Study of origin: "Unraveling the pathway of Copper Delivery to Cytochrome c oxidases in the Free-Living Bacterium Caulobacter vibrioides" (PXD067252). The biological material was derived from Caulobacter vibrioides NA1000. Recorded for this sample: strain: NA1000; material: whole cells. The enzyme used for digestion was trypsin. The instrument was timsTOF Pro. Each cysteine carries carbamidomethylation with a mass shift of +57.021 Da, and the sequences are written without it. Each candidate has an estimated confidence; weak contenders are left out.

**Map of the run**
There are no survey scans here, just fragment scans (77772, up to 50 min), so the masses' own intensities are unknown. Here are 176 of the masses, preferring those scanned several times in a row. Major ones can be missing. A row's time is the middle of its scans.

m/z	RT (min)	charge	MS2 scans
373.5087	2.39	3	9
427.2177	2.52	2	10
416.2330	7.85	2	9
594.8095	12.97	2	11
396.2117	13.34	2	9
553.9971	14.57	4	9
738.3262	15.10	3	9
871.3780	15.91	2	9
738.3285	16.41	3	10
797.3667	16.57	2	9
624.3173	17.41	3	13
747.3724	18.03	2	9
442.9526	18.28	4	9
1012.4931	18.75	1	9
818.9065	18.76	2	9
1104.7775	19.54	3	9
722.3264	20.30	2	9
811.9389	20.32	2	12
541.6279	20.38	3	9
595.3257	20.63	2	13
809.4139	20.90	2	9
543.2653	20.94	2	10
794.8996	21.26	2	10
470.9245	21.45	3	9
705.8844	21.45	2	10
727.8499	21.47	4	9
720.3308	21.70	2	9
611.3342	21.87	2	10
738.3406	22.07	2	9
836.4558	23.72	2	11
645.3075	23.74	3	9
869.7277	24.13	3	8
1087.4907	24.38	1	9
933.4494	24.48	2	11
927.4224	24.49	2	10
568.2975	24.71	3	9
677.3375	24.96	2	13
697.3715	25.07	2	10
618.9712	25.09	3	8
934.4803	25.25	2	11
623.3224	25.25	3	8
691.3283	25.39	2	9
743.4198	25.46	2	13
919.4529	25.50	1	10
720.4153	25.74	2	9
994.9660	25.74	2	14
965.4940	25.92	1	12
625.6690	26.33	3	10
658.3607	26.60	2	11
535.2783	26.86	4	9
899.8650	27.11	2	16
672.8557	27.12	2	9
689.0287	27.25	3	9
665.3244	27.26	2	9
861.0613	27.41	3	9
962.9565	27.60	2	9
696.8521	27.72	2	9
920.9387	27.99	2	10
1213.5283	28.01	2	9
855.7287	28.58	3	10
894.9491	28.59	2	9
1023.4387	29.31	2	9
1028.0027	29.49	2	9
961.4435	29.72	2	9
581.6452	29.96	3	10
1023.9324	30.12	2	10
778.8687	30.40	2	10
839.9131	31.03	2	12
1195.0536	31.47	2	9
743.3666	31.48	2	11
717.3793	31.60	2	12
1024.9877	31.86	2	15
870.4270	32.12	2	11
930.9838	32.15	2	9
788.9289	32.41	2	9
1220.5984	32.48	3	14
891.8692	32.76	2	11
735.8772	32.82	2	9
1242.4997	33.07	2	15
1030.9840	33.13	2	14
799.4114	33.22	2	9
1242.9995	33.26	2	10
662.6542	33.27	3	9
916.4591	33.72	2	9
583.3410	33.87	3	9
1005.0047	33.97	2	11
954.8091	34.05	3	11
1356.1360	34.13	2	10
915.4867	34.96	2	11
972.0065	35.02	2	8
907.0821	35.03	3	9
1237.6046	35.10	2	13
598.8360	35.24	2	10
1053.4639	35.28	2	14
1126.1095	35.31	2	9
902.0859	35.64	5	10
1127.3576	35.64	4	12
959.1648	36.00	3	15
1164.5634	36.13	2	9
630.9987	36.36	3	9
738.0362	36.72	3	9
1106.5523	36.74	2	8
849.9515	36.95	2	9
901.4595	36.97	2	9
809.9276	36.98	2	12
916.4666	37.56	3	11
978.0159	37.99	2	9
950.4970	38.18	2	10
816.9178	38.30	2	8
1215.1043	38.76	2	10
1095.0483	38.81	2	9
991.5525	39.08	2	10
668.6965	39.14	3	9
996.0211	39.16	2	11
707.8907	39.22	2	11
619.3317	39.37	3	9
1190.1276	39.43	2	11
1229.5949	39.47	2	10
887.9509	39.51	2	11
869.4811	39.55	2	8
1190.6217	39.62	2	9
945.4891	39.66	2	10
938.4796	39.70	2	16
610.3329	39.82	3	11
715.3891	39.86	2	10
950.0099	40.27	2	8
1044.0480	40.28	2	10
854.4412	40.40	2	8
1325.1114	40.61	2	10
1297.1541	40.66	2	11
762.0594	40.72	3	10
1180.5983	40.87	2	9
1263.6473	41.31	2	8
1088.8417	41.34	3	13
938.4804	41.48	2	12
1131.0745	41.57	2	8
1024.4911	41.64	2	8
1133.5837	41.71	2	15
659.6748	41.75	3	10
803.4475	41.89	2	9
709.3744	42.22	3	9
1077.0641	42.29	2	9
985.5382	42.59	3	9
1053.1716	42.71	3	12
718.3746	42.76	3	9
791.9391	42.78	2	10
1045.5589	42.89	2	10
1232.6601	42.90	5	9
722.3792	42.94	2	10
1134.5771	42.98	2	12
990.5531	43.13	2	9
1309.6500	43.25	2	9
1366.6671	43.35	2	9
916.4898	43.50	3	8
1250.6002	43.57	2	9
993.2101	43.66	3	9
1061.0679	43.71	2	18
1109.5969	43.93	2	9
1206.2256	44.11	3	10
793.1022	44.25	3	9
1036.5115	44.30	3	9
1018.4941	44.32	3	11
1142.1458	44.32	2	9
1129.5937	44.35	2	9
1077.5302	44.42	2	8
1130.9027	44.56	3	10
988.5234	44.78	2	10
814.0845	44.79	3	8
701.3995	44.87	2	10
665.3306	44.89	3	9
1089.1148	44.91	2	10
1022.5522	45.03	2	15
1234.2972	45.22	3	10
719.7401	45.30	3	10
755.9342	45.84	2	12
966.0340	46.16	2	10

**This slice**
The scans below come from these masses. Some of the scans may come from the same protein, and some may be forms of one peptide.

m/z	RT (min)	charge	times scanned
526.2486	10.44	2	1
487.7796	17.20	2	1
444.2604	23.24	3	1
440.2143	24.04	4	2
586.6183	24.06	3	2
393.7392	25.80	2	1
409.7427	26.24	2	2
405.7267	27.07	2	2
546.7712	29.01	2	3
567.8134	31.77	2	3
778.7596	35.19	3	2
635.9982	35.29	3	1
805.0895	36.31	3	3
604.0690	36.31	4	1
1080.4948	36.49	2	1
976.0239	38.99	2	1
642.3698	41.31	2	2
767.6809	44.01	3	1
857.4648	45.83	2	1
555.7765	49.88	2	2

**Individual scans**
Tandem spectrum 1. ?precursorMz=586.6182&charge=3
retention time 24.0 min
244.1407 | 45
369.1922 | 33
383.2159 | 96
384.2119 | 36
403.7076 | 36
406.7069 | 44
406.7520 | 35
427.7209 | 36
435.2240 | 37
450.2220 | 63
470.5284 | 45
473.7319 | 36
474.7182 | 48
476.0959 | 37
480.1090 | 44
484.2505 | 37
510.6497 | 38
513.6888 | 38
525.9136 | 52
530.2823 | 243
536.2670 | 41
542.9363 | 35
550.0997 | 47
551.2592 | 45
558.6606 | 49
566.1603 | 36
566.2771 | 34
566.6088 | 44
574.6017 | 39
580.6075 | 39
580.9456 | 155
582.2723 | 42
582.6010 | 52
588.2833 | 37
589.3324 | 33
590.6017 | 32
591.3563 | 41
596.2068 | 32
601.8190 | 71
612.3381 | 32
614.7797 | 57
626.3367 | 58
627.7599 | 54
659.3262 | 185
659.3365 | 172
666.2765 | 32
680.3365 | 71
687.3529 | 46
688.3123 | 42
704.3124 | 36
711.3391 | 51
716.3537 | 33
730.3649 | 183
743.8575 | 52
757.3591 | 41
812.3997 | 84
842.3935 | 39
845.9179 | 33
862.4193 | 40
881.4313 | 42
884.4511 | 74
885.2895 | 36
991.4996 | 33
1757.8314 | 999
Fragment assignments:
383.2159	y3
530.2823	y4
659.3262	y5
730.3649	y6
743.8575	y12^2+
812.3997	b6
406.7069	b6^2+
450.2220	b7^2+
614.7797	b10^2+
688.3123	b11^2+
881.4313	b7-18
244.1407	a2
580.6075	parent-18^3+
580.9456	parent-17^3+
1757.8314	parent
Suggested sequence: DRKPEWSEAEFHAR, very strong, 99%

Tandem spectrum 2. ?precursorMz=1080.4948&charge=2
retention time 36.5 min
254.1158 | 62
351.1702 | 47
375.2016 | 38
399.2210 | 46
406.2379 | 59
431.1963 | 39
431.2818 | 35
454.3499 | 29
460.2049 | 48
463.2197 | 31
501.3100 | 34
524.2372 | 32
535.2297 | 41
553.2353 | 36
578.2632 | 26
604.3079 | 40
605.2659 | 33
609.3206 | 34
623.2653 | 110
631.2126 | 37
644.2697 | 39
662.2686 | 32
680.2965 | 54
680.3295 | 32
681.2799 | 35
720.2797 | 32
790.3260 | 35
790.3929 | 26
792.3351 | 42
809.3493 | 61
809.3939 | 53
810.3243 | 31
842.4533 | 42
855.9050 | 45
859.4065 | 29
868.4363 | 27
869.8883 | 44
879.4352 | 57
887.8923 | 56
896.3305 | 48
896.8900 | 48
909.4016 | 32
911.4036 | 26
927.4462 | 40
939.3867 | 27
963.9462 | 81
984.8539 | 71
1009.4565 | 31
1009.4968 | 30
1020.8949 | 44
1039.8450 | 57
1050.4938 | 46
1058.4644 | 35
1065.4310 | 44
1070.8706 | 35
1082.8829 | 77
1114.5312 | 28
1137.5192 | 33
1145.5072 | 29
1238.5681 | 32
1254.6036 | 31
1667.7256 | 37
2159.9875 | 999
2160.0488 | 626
Fragment assignments:
375.2016	y3
680.3295	y6
879.4352	y8
1137.5192	y10
623.2653	b6
680.2965	b7
909.4016	b9
790.3929	y7-18
605.2659	b6-18
662.2686	b7-18
790.3260	b8-18
Suggested sequence: AYTDTAGQTLEEAQAYAAER with an M+1 precursor, weak, 50%

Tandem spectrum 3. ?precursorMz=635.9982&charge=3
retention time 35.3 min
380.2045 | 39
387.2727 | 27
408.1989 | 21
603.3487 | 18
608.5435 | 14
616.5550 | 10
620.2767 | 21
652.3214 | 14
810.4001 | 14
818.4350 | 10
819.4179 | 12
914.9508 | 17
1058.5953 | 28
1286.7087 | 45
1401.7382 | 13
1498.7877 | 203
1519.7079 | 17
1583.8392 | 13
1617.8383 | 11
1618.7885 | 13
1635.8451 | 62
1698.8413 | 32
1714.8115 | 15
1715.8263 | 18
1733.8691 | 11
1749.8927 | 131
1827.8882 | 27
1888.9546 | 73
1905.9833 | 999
Fragment assignments:
387.2727	y3
603.3487	y5
1058.5953	y9
1286.7087	y11
1401.7382	y12
1498.7877	y13
1635.8451	y14
818.4350	y14^2+
1749.8927	y15
408.1989	b4
620.2767	b6
652.3214	b12^2+
1519.7079	b14
1618.7885	b15
1617.8383	y14-18
380.2045	a4
1905.9833	parent
Suggested sequence: GVNHPDLDRDALTDVLR, very strong, 99%

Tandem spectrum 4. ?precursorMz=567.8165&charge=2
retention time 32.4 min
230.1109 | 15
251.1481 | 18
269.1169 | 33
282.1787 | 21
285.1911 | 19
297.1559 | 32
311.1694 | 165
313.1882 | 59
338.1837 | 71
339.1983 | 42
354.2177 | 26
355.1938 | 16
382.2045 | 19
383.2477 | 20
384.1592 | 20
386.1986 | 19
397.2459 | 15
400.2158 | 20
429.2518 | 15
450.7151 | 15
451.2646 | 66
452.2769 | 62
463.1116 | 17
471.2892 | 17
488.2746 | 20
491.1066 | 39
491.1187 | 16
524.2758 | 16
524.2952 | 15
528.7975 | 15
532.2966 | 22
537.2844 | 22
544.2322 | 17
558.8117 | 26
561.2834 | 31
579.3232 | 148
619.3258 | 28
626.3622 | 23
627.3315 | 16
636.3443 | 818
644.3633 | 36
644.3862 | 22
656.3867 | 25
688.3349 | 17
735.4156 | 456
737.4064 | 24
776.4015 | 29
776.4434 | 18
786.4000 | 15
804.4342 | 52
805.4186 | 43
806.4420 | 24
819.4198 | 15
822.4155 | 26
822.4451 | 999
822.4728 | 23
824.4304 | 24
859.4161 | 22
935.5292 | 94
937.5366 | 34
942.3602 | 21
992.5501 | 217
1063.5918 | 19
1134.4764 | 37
Fragment assignments:
338.1837	y2
451.2646	y3
579.3232	y4
636.3443	y5
735.4156	y6
822.4451	y7
935.5292	y8
992.5501	y9
1063.5918	y10
532.2966	y10^2+
313.1882	b4
400.2158	b5
804.4342	y7-18
805.4186	y7-17
382.2045	b5-18
285.1911	a4
558.8117	parent-18^2+
Suggested sequence: AAGLSVGQIYR, very strong, 99%

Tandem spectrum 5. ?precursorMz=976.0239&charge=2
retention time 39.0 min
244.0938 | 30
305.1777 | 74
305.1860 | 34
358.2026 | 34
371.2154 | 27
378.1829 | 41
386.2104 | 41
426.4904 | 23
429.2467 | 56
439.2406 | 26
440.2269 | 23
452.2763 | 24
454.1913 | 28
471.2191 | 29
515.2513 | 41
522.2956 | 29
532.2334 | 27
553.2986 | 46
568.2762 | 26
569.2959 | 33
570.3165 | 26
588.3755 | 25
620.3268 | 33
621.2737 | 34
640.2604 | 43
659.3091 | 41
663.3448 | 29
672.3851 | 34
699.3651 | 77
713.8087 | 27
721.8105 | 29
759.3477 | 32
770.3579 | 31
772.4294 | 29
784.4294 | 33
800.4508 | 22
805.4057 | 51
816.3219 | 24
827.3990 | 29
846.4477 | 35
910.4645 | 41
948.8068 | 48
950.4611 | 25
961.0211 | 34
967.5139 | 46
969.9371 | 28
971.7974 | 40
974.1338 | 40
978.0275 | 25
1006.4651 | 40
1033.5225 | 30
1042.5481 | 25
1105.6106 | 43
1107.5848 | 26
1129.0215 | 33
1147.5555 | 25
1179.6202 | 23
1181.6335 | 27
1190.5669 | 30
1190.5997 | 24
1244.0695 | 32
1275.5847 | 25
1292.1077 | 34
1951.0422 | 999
Fragment assignments:
305.1860	y3
772.4294	y7
1105.6106	y10
553.2986	y10^2+
386.2104	b5
570.3165	b7
699.3651	b8
846.4477	b9
1042.5481	b11
1179.6202	b12
439.2406	b6-18
967.5139	parent-17^2+
1951.0422	parent
Suggested sequence: SAGGIALEFPVHPIQETGK, strong, 90%

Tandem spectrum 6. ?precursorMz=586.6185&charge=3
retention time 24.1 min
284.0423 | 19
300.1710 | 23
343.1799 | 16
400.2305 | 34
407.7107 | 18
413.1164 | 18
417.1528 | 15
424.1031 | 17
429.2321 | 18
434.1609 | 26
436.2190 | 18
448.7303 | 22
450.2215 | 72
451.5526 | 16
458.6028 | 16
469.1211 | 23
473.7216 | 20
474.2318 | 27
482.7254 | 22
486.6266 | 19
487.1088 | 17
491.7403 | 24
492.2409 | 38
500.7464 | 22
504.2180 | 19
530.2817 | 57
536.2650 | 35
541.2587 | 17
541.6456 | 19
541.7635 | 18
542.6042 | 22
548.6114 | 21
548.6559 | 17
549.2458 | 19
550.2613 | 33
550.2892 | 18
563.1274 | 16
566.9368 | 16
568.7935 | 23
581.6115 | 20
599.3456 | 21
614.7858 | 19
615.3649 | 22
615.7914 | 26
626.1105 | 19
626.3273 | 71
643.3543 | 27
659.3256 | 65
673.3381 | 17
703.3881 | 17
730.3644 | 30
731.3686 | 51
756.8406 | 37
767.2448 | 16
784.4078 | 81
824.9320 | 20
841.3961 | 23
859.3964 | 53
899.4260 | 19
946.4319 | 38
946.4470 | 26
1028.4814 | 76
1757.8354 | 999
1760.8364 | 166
Same precursor as scan 1 and at about the same time. Shared peaks include scan 1's b7^2+, b10^2+, y4, y5 and y6.
Fragment assignments:
530.2817	y4
659.3256	y5
730.3644	y6
859.3964	y7
946.4319	y8
473.7216	y8^2+
400.2305	b3
626.3273	b5
899.4260	b7
450.2215	b7^2+
1028.4814	b8
550.2613	b9^2+
614.7858	b10^2+
756.8406	b12^2+
841.3961	y7-18
541.2587	b9-18^2+
1757.8354	parent
541.7635	b9-18^2+ 13C
Suggested sequence: DRKPEWSEAEFHAR, very strong, 99%

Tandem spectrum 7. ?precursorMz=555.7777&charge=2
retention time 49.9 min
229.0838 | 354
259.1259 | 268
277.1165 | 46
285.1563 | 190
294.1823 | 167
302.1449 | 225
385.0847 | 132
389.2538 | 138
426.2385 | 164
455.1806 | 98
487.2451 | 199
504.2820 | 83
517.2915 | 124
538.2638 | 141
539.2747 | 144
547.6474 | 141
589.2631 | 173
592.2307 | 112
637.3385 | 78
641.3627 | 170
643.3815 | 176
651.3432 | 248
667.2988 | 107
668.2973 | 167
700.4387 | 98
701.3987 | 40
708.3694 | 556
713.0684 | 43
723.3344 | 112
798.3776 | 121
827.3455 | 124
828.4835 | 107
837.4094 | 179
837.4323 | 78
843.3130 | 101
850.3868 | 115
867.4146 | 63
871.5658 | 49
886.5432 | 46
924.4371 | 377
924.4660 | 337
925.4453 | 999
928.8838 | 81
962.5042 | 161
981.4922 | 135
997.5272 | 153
Fragment assignments:
389.2538	y3
504.2820	y4
651.3432	y5
708.3694	y6
837.4094	y7
924.4371	y8
487.2451	y4-17
589.2631	b6-18
Suggested sequence: SVSEGFDTLR, very strong, 99%

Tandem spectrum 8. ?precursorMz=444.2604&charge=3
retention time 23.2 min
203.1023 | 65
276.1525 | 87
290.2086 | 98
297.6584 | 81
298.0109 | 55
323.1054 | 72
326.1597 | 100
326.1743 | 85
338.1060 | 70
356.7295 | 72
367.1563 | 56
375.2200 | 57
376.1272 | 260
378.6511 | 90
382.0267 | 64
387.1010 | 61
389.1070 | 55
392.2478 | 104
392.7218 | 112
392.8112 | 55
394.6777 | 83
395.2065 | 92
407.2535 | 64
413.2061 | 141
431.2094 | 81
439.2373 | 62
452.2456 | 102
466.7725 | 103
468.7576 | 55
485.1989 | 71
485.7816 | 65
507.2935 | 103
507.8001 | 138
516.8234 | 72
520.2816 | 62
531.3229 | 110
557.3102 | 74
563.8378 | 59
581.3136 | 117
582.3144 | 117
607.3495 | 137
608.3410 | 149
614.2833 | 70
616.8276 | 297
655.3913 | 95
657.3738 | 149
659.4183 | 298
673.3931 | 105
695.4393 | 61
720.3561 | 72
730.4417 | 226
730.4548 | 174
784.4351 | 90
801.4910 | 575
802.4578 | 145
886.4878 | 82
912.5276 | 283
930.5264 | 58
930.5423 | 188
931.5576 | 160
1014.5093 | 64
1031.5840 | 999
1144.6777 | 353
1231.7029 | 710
Fragment assignments:
276.1525	y2
375.2200	y3
531.3229	y4
659.4183	y5
730.4548	y6
801.4910	y7
930.5423	y8
1031.5840	y9
1144.6777	y10
1231.7029	y11
356.7295	y6-18^2+
392.2478	y7-18^2+
912.5276	y8-18
507.2935	y9-18^2+
563.8378	y10-18^2+
607.3495	y11-18^2+
431.2094	SLTE internal
Suggested sequence: VSLTEAAKRVEK, very strong, 99%

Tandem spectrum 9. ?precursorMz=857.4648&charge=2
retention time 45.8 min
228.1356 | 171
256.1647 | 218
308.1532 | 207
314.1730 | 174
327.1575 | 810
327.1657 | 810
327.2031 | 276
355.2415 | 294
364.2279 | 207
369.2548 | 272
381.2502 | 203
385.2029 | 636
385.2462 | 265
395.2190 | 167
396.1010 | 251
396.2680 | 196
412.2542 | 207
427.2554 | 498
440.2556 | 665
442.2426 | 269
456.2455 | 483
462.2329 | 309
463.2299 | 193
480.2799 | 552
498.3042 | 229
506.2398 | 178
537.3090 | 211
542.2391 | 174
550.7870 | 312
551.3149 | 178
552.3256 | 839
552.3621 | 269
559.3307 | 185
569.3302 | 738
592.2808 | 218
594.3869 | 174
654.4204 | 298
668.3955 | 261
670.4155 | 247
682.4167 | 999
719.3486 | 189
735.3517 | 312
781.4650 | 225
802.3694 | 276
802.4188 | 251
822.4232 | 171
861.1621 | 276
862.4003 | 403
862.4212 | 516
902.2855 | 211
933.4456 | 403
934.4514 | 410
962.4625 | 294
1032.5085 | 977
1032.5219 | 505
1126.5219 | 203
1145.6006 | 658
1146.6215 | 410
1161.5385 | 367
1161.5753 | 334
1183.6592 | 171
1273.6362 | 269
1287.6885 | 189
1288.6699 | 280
Fragment assignments:
506.2398	y4
862.4003	y7
933.4456	y8
1032.5085	y9
1145.6006	y10
1287.6885	y12
314.1730	b3
427.2554	b4
569.3302	b6
682.4167	b7
480.2799	b5-18
551.3149	b6-18
654.4204	a7
256.1647	IAA internal
412.2542	IVAQ internal
934.4514	y8 13C
Suggested sequence: EAIIAAIVAQDLAEMR, strong, 90%

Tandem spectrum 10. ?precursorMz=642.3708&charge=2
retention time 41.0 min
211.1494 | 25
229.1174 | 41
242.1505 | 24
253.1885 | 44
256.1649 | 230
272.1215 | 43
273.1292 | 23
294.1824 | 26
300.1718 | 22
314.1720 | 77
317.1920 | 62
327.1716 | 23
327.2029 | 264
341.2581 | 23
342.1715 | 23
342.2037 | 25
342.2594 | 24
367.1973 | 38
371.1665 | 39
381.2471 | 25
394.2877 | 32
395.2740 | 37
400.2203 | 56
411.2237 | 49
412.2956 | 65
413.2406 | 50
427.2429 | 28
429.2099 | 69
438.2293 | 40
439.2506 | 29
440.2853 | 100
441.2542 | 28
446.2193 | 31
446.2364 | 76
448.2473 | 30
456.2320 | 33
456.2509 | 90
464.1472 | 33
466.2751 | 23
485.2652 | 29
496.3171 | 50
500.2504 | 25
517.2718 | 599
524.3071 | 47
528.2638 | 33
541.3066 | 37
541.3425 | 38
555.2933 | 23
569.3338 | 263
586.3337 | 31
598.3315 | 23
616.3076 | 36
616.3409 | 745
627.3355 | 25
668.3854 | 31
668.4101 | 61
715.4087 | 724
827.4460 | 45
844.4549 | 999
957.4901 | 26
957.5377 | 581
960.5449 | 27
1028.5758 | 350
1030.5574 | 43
Fragment assignments:
317.1920	y3
446.2364	y4
517.2718	y5
616.3409	y6
715.4087	y7
844.4549	y8
957.5377	y9
1028.5758	y10
256.1649	b3
327.2029	b4
440.2853	b5
569.3338	b6
300.1718	y3-17
429.2099	y4-17
500.2504	y5-17
598.3315	y6-18
412.2956	a5
229.1174	EV internal
314.1720	ALE internal
342.2037	LEV internal
413.2406	ALEV internal
Suggested sequence: AALALEVVAEAAR, very strong, 99%

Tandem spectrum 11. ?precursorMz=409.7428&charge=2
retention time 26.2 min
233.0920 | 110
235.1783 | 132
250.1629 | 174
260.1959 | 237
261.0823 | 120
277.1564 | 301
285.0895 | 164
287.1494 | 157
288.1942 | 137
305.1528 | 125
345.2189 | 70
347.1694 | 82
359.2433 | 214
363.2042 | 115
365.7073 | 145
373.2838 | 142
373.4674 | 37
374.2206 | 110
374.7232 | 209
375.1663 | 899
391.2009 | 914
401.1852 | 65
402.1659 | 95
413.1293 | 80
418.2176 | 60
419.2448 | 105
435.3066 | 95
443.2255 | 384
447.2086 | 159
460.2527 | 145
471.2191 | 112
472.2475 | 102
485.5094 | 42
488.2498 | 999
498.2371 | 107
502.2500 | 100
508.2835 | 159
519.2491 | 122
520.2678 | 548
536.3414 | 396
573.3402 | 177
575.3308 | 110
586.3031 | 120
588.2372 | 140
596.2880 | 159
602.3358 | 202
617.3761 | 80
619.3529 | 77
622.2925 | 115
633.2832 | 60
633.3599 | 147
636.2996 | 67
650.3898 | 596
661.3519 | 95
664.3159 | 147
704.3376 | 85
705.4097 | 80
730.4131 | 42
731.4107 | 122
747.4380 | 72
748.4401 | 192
Fragment assignments:
260.1959	y2
373.2838	y3
536.3414	y4
650.3898	y5
747.4380	y6
374.2206	y6^2+
633.3599	y5-17
730.4131	y6-17
365.7073	y6-17^2+
Suggested sequence: APNYLIK, very strong, 99%

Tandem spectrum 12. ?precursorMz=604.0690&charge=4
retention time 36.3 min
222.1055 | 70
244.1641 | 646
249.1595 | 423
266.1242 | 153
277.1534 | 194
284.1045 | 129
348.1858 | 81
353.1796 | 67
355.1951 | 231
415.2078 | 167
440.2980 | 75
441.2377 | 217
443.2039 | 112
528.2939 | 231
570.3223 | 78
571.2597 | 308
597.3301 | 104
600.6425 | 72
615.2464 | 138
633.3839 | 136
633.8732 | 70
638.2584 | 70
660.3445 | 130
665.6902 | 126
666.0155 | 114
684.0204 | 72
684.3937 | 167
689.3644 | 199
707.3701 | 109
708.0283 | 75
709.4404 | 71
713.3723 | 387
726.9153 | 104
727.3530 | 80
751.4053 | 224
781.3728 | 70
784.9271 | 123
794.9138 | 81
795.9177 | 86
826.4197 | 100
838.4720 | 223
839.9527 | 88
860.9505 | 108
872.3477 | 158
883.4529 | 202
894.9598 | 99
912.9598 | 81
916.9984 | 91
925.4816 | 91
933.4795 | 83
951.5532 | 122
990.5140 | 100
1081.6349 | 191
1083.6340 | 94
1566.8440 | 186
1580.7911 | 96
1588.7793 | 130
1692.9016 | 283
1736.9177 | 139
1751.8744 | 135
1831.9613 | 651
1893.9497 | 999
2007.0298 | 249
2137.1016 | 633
Fragment assignments:
244.1641	y2
684.3937	y6
1081.6349	y10
633.3839	y12^2+
1566.8440	y15
1831.9613	y17
665.6902	y18^3+
689.3644	y19^3+
2137.1016	y20
277.1534	b2
348.1858	b3
355.1951	y3-18
570.3223	y5-17
415.2078	b7-18^2+
249.1595	a2
443.2039	AAYH internal
Suggested sequence: YLAAYHQDADALGALRPTLEPK, strong, 90%

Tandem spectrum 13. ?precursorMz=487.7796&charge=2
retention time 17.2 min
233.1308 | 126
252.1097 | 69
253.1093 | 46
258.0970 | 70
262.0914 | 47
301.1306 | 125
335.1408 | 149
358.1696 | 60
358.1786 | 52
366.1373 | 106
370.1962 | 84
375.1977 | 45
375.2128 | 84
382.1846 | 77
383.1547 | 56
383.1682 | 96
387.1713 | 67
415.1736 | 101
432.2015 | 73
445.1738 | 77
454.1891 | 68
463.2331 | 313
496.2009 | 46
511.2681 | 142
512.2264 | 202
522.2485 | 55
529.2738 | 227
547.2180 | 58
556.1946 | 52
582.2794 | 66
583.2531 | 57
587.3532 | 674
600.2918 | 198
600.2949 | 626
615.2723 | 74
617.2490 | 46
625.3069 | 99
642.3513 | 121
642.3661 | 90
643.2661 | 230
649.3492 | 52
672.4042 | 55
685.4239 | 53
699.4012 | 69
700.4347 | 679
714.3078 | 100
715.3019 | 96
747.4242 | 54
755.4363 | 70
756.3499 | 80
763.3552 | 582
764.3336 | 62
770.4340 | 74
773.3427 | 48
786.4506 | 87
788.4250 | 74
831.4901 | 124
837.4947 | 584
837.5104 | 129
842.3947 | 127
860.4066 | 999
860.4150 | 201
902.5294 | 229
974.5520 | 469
Fragment assignments:
375.1977	y3
587.3532	y5
700.4347	y6
837.4947	y7
358.1696	y3-17
370.1962	b3-18
974.5520	parent
Suggested sequence: HHLVLAER, very strong, 99%

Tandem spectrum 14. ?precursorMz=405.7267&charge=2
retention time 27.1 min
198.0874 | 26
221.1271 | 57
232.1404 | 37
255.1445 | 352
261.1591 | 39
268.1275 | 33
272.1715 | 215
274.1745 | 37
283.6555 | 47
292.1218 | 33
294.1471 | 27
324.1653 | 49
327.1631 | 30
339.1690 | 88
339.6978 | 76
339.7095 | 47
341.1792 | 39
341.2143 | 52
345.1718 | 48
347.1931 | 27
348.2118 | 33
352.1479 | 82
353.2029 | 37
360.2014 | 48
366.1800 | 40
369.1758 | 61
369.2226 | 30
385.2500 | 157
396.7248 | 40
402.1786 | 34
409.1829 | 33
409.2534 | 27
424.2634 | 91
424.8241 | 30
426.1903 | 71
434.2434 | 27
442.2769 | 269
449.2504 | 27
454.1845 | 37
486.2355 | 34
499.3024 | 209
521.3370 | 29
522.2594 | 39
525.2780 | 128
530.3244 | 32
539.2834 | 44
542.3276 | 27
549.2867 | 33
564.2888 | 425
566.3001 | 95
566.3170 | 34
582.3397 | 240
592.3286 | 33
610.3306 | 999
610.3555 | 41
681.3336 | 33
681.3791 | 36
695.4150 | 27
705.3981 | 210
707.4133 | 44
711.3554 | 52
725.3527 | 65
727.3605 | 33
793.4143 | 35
Fragment assignments: -
Suggested sequence: unidentified

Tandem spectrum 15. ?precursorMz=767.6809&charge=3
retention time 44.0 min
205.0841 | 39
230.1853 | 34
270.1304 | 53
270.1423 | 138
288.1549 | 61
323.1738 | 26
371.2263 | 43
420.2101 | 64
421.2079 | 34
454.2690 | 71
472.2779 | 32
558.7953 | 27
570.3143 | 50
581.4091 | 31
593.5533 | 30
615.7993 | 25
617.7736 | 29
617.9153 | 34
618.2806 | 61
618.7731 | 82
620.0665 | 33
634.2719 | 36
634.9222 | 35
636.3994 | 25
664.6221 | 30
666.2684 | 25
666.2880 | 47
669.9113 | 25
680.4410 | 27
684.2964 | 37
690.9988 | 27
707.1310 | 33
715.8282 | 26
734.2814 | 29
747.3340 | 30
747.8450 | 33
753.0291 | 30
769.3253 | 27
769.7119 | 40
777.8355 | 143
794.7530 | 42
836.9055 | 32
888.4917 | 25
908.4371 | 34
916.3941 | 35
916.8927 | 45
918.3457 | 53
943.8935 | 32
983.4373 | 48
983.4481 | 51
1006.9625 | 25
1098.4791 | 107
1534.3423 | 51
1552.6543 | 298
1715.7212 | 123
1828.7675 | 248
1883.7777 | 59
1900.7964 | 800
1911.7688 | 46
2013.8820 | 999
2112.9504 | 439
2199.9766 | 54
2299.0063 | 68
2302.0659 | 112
Fragment assignments:
420.2101	y4
666.2684	y6
983.4481	y9
1098.4791	y10
1552.6543	y13
1715.7212	y14
1900.7964	y16
2013.8820	y17
2112.9504	y18
2199.9766	y19
288.1549	b3
472.2779	b5
1883.7777	y16-17
270.1423	b3-18
454.2690	b5-18
371.2263	SVLA internal
Suggested sequence: TSVLANYWMHN[Deamidated]GFLDMSGEK, very strong, 99%

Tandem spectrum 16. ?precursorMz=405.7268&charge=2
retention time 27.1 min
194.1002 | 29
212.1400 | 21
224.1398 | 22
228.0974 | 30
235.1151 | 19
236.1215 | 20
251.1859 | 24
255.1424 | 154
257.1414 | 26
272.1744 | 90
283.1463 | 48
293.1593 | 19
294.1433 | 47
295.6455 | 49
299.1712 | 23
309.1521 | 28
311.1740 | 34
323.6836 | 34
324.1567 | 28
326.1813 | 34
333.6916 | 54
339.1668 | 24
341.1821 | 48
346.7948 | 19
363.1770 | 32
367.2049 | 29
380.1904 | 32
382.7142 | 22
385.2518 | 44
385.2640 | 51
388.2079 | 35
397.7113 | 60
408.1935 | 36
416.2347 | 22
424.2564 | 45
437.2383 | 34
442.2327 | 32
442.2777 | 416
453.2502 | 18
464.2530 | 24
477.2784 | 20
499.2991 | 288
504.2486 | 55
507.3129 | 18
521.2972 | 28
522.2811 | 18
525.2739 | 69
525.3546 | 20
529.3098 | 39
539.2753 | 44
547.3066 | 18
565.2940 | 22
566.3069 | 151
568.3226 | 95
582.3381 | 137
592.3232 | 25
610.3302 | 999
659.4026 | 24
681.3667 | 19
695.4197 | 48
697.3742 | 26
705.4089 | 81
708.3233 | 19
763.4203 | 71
Fragment assignments: -
Suggested sequence: unidentified

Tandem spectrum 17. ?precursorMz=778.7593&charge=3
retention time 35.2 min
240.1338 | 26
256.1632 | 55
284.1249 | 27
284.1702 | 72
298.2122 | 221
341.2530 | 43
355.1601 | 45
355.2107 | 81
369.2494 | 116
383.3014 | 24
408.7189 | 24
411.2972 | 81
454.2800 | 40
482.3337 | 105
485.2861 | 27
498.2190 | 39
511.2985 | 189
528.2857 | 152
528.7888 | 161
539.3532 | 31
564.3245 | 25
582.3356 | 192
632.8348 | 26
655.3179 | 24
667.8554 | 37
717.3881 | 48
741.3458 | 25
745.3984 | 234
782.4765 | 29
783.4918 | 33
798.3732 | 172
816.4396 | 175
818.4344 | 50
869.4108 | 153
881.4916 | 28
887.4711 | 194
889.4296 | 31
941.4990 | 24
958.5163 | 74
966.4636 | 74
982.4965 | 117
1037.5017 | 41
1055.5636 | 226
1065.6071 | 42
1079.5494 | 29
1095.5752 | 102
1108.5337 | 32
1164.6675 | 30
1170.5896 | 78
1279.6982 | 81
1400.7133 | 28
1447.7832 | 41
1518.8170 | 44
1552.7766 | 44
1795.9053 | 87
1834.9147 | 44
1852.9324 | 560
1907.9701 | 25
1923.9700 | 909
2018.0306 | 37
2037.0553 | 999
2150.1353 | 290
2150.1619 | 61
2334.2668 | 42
Fragment assignments:
284.1702	y2
355.2107	y3
454.2800	y4
511.2985	y5
582.3356	y6
745.3984	y7
816.4396	y8
408.7189	y8^2+
887.4711	y9
958.5163	y10
1055.5636	y11
528.2857	y11^2+
1170.5896	y12
1552.7766	y16
1795.9053	y18
1852.9324	y19
1923.9700	y20
2037.0553	y21
2150.1353	y22
717.3881	y22^3+
298.2122	b3
411.2972	b4
482.3337	b5
539.3532	b6
1065.6071	b11
1164.6675	b12
1279.6982	b13
1447.7832	b15
1518.8170	b16
1834.9147	y19-18
383.3014	a4
2334.2668	parent
240.1338	PAA internal
284.1249	PGE internal
355.1601	DPAA internal
498.2190	PGEVD internal
528.7888	y11^2+ 13C
Suggested sequence: ALILAGSRPGEVDPAAAYAGVAHK, very strong, 99%

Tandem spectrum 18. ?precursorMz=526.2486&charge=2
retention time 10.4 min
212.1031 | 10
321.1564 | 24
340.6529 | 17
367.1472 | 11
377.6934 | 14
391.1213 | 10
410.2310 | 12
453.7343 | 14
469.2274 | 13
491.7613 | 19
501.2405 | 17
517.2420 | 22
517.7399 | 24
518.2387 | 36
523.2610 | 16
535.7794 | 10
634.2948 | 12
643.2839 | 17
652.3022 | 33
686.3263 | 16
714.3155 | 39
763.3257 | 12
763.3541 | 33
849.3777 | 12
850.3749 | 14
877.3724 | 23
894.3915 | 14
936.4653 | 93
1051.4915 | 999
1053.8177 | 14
Fragment assignments:
523.2610	y4
652.3022	y5
936.4653	y7
643.2839	b5
714.3155	b6
877.3724	b7
321.1564	y2-17
634.2948	y5-18
763.3257	y6-17
849.3777	a7
517.2420	parent-18^2+
517.7399	parent-17^2+
1051.4915	parent
Suggested sequence: DRQENAYR, very strong, 99%

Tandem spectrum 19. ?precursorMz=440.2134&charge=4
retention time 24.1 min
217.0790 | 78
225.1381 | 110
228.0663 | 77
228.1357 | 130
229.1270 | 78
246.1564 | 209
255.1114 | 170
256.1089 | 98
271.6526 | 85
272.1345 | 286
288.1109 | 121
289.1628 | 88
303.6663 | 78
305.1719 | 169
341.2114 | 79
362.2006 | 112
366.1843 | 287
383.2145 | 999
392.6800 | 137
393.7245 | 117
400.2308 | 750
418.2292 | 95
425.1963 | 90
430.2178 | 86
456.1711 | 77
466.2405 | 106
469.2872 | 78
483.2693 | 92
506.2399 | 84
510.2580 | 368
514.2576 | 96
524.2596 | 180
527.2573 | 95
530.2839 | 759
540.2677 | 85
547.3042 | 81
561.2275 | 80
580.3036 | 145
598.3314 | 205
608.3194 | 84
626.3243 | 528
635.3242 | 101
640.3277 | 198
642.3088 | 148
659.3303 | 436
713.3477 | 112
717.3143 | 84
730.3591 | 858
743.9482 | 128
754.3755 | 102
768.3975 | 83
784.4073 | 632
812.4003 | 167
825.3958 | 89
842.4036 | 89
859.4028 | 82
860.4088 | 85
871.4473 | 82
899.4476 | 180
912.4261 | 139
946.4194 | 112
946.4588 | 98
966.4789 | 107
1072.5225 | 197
The same neutral mass as scan 1, at another charge and at about the same time. The peaks in common include scan 1's b6, y3, y4, y5 and y6.
Fragment assignments:
246.1564	y2
383.2145	y3
530.2839	y4
659.3303	y5
730.3591	y6
859.4028	y7
946.4194	y8
272.1345	b2
400.2308	b3
626.3243	b5
812.4003	b6
899.4476	b7
229.1270	y2-17
366.1843	y3-17
642.3088	y5-17
713.3477	y6-17
255.1114	b2-17
608.3194	b5-18
598.3314	a5
784.4073	a6
860.4088	y7 13C
Suggested sequence: DRKPEWSEAEFHAR, very strong, 99%

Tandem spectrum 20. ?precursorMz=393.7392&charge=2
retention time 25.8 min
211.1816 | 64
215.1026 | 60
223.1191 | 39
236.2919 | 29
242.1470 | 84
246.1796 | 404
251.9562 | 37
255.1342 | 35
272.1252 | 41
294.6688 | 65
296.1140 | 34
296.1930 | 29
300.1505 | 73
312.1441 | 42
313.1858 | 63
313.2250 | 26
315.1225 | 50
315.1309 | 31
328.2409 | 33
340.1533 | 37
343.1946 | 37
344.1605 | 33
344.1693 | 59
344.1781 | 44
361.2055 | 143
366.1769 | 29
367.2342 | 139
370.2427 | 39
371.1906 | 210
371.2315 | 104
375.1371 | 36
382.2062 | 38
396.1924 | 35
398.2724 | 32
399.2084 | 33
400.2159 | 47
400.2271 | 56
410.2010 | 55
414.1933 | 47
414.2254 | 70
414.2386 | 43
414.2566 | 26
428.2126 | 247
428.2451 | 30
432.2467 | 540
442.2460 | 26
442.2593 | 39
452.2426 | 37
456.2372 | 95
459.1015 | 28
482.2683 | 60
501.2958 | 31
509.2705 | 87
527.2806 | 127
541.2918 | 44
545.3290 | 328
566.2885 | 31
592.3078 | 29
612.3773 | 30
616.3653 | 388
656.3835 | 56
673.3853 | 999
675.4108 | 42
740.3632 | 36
Fragment assignments:
246.1796	y2
361.2055	y3
432.2467	y4
545.3290	y5
616.3653	y6
673.3853	y7
242.1470	b3
541.2918	b6
343.1946	y3-18
344.1781	y3-17
414.2386	y4-18
215.1026	DV internal
313.1858	GALA internal
371.1906	ALAD internal
Suggested sequence: LGALADVK, strong, 95%

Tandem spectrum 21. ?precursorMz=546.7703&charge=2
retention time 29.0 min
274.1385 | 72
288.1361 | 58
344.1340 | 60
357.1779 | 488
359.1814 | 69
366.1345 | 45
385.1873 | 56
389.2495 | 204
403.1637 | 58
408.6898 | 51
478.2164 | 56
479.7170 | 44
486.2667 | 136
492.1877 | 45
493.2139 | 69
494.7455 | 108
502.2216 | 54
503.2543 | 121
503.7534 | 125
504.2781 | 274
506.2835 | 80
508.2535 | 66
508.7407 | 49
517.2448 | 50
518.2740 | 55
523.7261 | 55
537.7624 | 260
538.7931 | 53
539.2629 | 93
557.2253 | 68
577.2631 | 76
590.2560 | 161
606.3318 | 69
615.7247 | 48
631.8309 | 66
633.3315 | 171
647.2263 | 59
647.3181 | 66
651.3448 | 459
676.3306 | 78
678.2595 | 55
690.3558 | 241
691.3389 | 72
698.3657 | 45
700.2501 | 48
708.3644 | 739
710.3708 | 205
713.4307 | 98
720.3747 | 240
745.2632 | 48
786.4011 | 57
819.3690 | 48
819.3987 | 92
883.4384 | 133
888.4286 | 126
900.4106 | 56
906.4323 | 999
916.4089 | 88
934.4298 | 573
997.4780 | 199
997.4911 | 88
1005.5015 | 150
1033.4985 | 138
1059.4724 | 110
Against scan 7, this peptide measures about 18.01 Da lighter. Recurring here: scan 7's y3, y4, y5 and y6. Moved by the same mass: that scan's y7 to 819.3987, y8 to 906.4323.
Fragment assignments:
389.2495	y3
504.2781	y4
651.3448	y5
708.3644	y6
819.3987	y7
906.4323	y8
1005.5015	y9
503.2543	y9^2+
274.1385	b3
486.2667	y4-18
633.3315	y5-18
690.3558	y6-18
691.3389	y6-17
888.4286	y8-18
494.7455	y9-17^2+
900.4106	b9-18
537.7624	parent-18^2+
403.1637	SE[Dehydrated]GF internal
503.7534	y9^2+ 13C
Suggested sequence: SVSE[Dehydrated]GFDTLR, moderate, 75%; SVS[Dehydrated]EGFDTLR, very weak, 15%

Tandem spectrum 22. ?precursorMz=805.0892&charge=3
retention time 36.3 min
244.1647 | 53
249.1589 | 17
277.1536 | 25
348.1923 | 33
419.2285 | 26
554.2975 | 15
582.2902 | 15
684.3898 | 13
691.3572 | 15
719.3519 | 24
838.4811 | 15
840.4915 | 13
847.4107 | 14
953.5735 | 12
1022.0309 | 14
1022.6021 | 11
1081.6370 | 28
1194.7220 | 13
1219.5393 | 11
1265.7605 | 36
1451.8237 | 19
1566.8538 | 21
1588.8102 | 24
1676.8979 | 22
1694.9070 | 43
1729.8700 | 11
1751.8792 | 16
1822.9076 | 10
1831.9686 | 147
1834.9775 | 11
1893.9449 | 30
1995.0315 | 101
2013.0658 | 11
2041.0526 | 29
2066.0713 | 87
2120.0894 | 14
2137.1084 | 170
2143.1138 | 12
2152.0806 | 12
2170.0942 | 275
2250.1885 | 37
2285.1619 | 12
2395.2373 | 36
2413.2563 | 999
Same neutral mass as scan 12, at another charge and at about the same time. Recurring here: that scan's b2, b3, y2, y6, y10, y15, y17 and y20.
Fragment assignments:
244.1647	y2
684.3898	y6
840.4915	y7
953.5735	y8
1081.6370	y10
1194.7220	y11
1265.7605	y12
1451.8237	y14
1566.8538	y15
1694.9070	y16
1831.9686	y17
1995.0315	y18
2066.0713	y19
2137.1084	y20
2250.1885	y21
277.1536	b2
348.1923	b3
419.2285	b4
582.2902	b5
719.3519	b6
847.4107	b7
1219.5393	b11
1729.8700	b16
2041.0526	b19
2170.0942	b20
1676.8979	y16-18
2120.0894	y20-17
2152.0806	b20-18
249.1589	a2
554.2975	a5
691.3572	a6
2013.0658	a19
2413.2563	parent
Suggested sequence: YLAAYHQDADALGALRPTLEPK, very strong, 99%

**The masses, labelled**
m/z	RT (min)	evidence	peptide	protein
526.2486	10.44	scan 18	DRQENAYR	Dehydratase, IlvD/Edd family (Q9A8D3)
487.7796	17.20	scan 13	HHLVLAER	Dehydratase, IlvD/Edd family (Q9A8D3)
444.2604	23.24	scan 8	VSLTEAAKRVEK	DUF883 domain-containing protein (A0A0H3CC69)
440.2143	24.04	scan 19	DRKPEWSEAEFHAR	tipR
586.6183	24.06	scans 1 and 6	DRKPEWSEAEFHAR	tipR
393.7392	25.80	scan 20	LGALADVK	MobA-like NTP transferase domain protein (A0A0H3C7K8)
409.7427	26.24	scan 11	APNYLIK	Dehydratase, IlvD/Edd family (Q9A8D3)
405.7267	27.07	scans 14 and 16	unlabelled	-
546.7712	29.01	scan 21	SVSE[Dehydrated]GFDTLR (site uncertain)	DUF883 domain-containing protein (A0A0H3CC69)
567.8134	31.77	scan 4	AAGLSVGQIYR	tipR
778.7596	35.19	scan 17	ALILAGSRPGEVDPAAAYAGVAHK	MobA-like NTP transferase domain protein (A0A0H3C7K8)
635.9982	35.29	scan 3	GVNHPDLDRDALTDVLR	tipR
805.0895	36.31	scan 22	YLAAYHQDADALGALRPTLEPK	cysS
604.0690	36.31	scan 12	YLAAYHQDADALGALRPTLEPK	cysS
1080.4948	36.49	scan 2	AYTDTAGQTLEEAQAYAAER with an M+1 precursor (only a guess)	DUF883 domain-containing protein (A0A0H3CC69), if the peptide is right
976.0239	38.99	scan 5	SAGGIALEFPVHPIQETGK	Dehydratase, IlvD/Edd family (Q9A8D3)
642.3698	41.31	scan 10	AALALEVVAEAAR	tipR
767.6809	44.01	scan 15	TSVLANYWMHN[Deamidated]GFLDMSGEK	cysS
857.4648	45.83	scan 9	EAIIAAIVAQDLAEMR	tipR
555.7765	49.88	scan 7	SVSEGFDTLR	DUF883 domain-containing protein (A0A0H3CC69)

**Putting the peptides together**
- Scans 1, 3, 4, 6, 9, 10 and 19: 5 peptides of Transcriptional regulator TipR (tipR, A0A0H3C6G9). These scans cover residues 49-59, 65-80, 114-126, 152-165 and 180-196 of its 204 residues.
- Scans 5, 11, 13 and 18: 4 peptides of Dehydratase, IlvD/Edd family (CC_1421, Q9A8D3). These scans cover residues 65-72, 79-97, 235-242 and 472-478 of its 600 residues.
- Scans 7, 8 and 21: 2 peptides of DUF883 domain-containing protein (CCNA_03674, A0A0H3CC69). These scans cover residues 38-59 of its 114 residues. Scan 2 may belong here too.
- Scans 12, 15 and 22: 2 peptides of Cysteine--tRNA ligase (cysS, B8GZS3). These scans cover residues 95-116 and 250-269 of its 463 residues.
- Scans 17 and 20: 2 peptides of MobA-like NTP transferase domain protein (CCNA_01211, A0A0H3C7K8). These scans cover residues 38-61 and 245-252 of its 291 residues.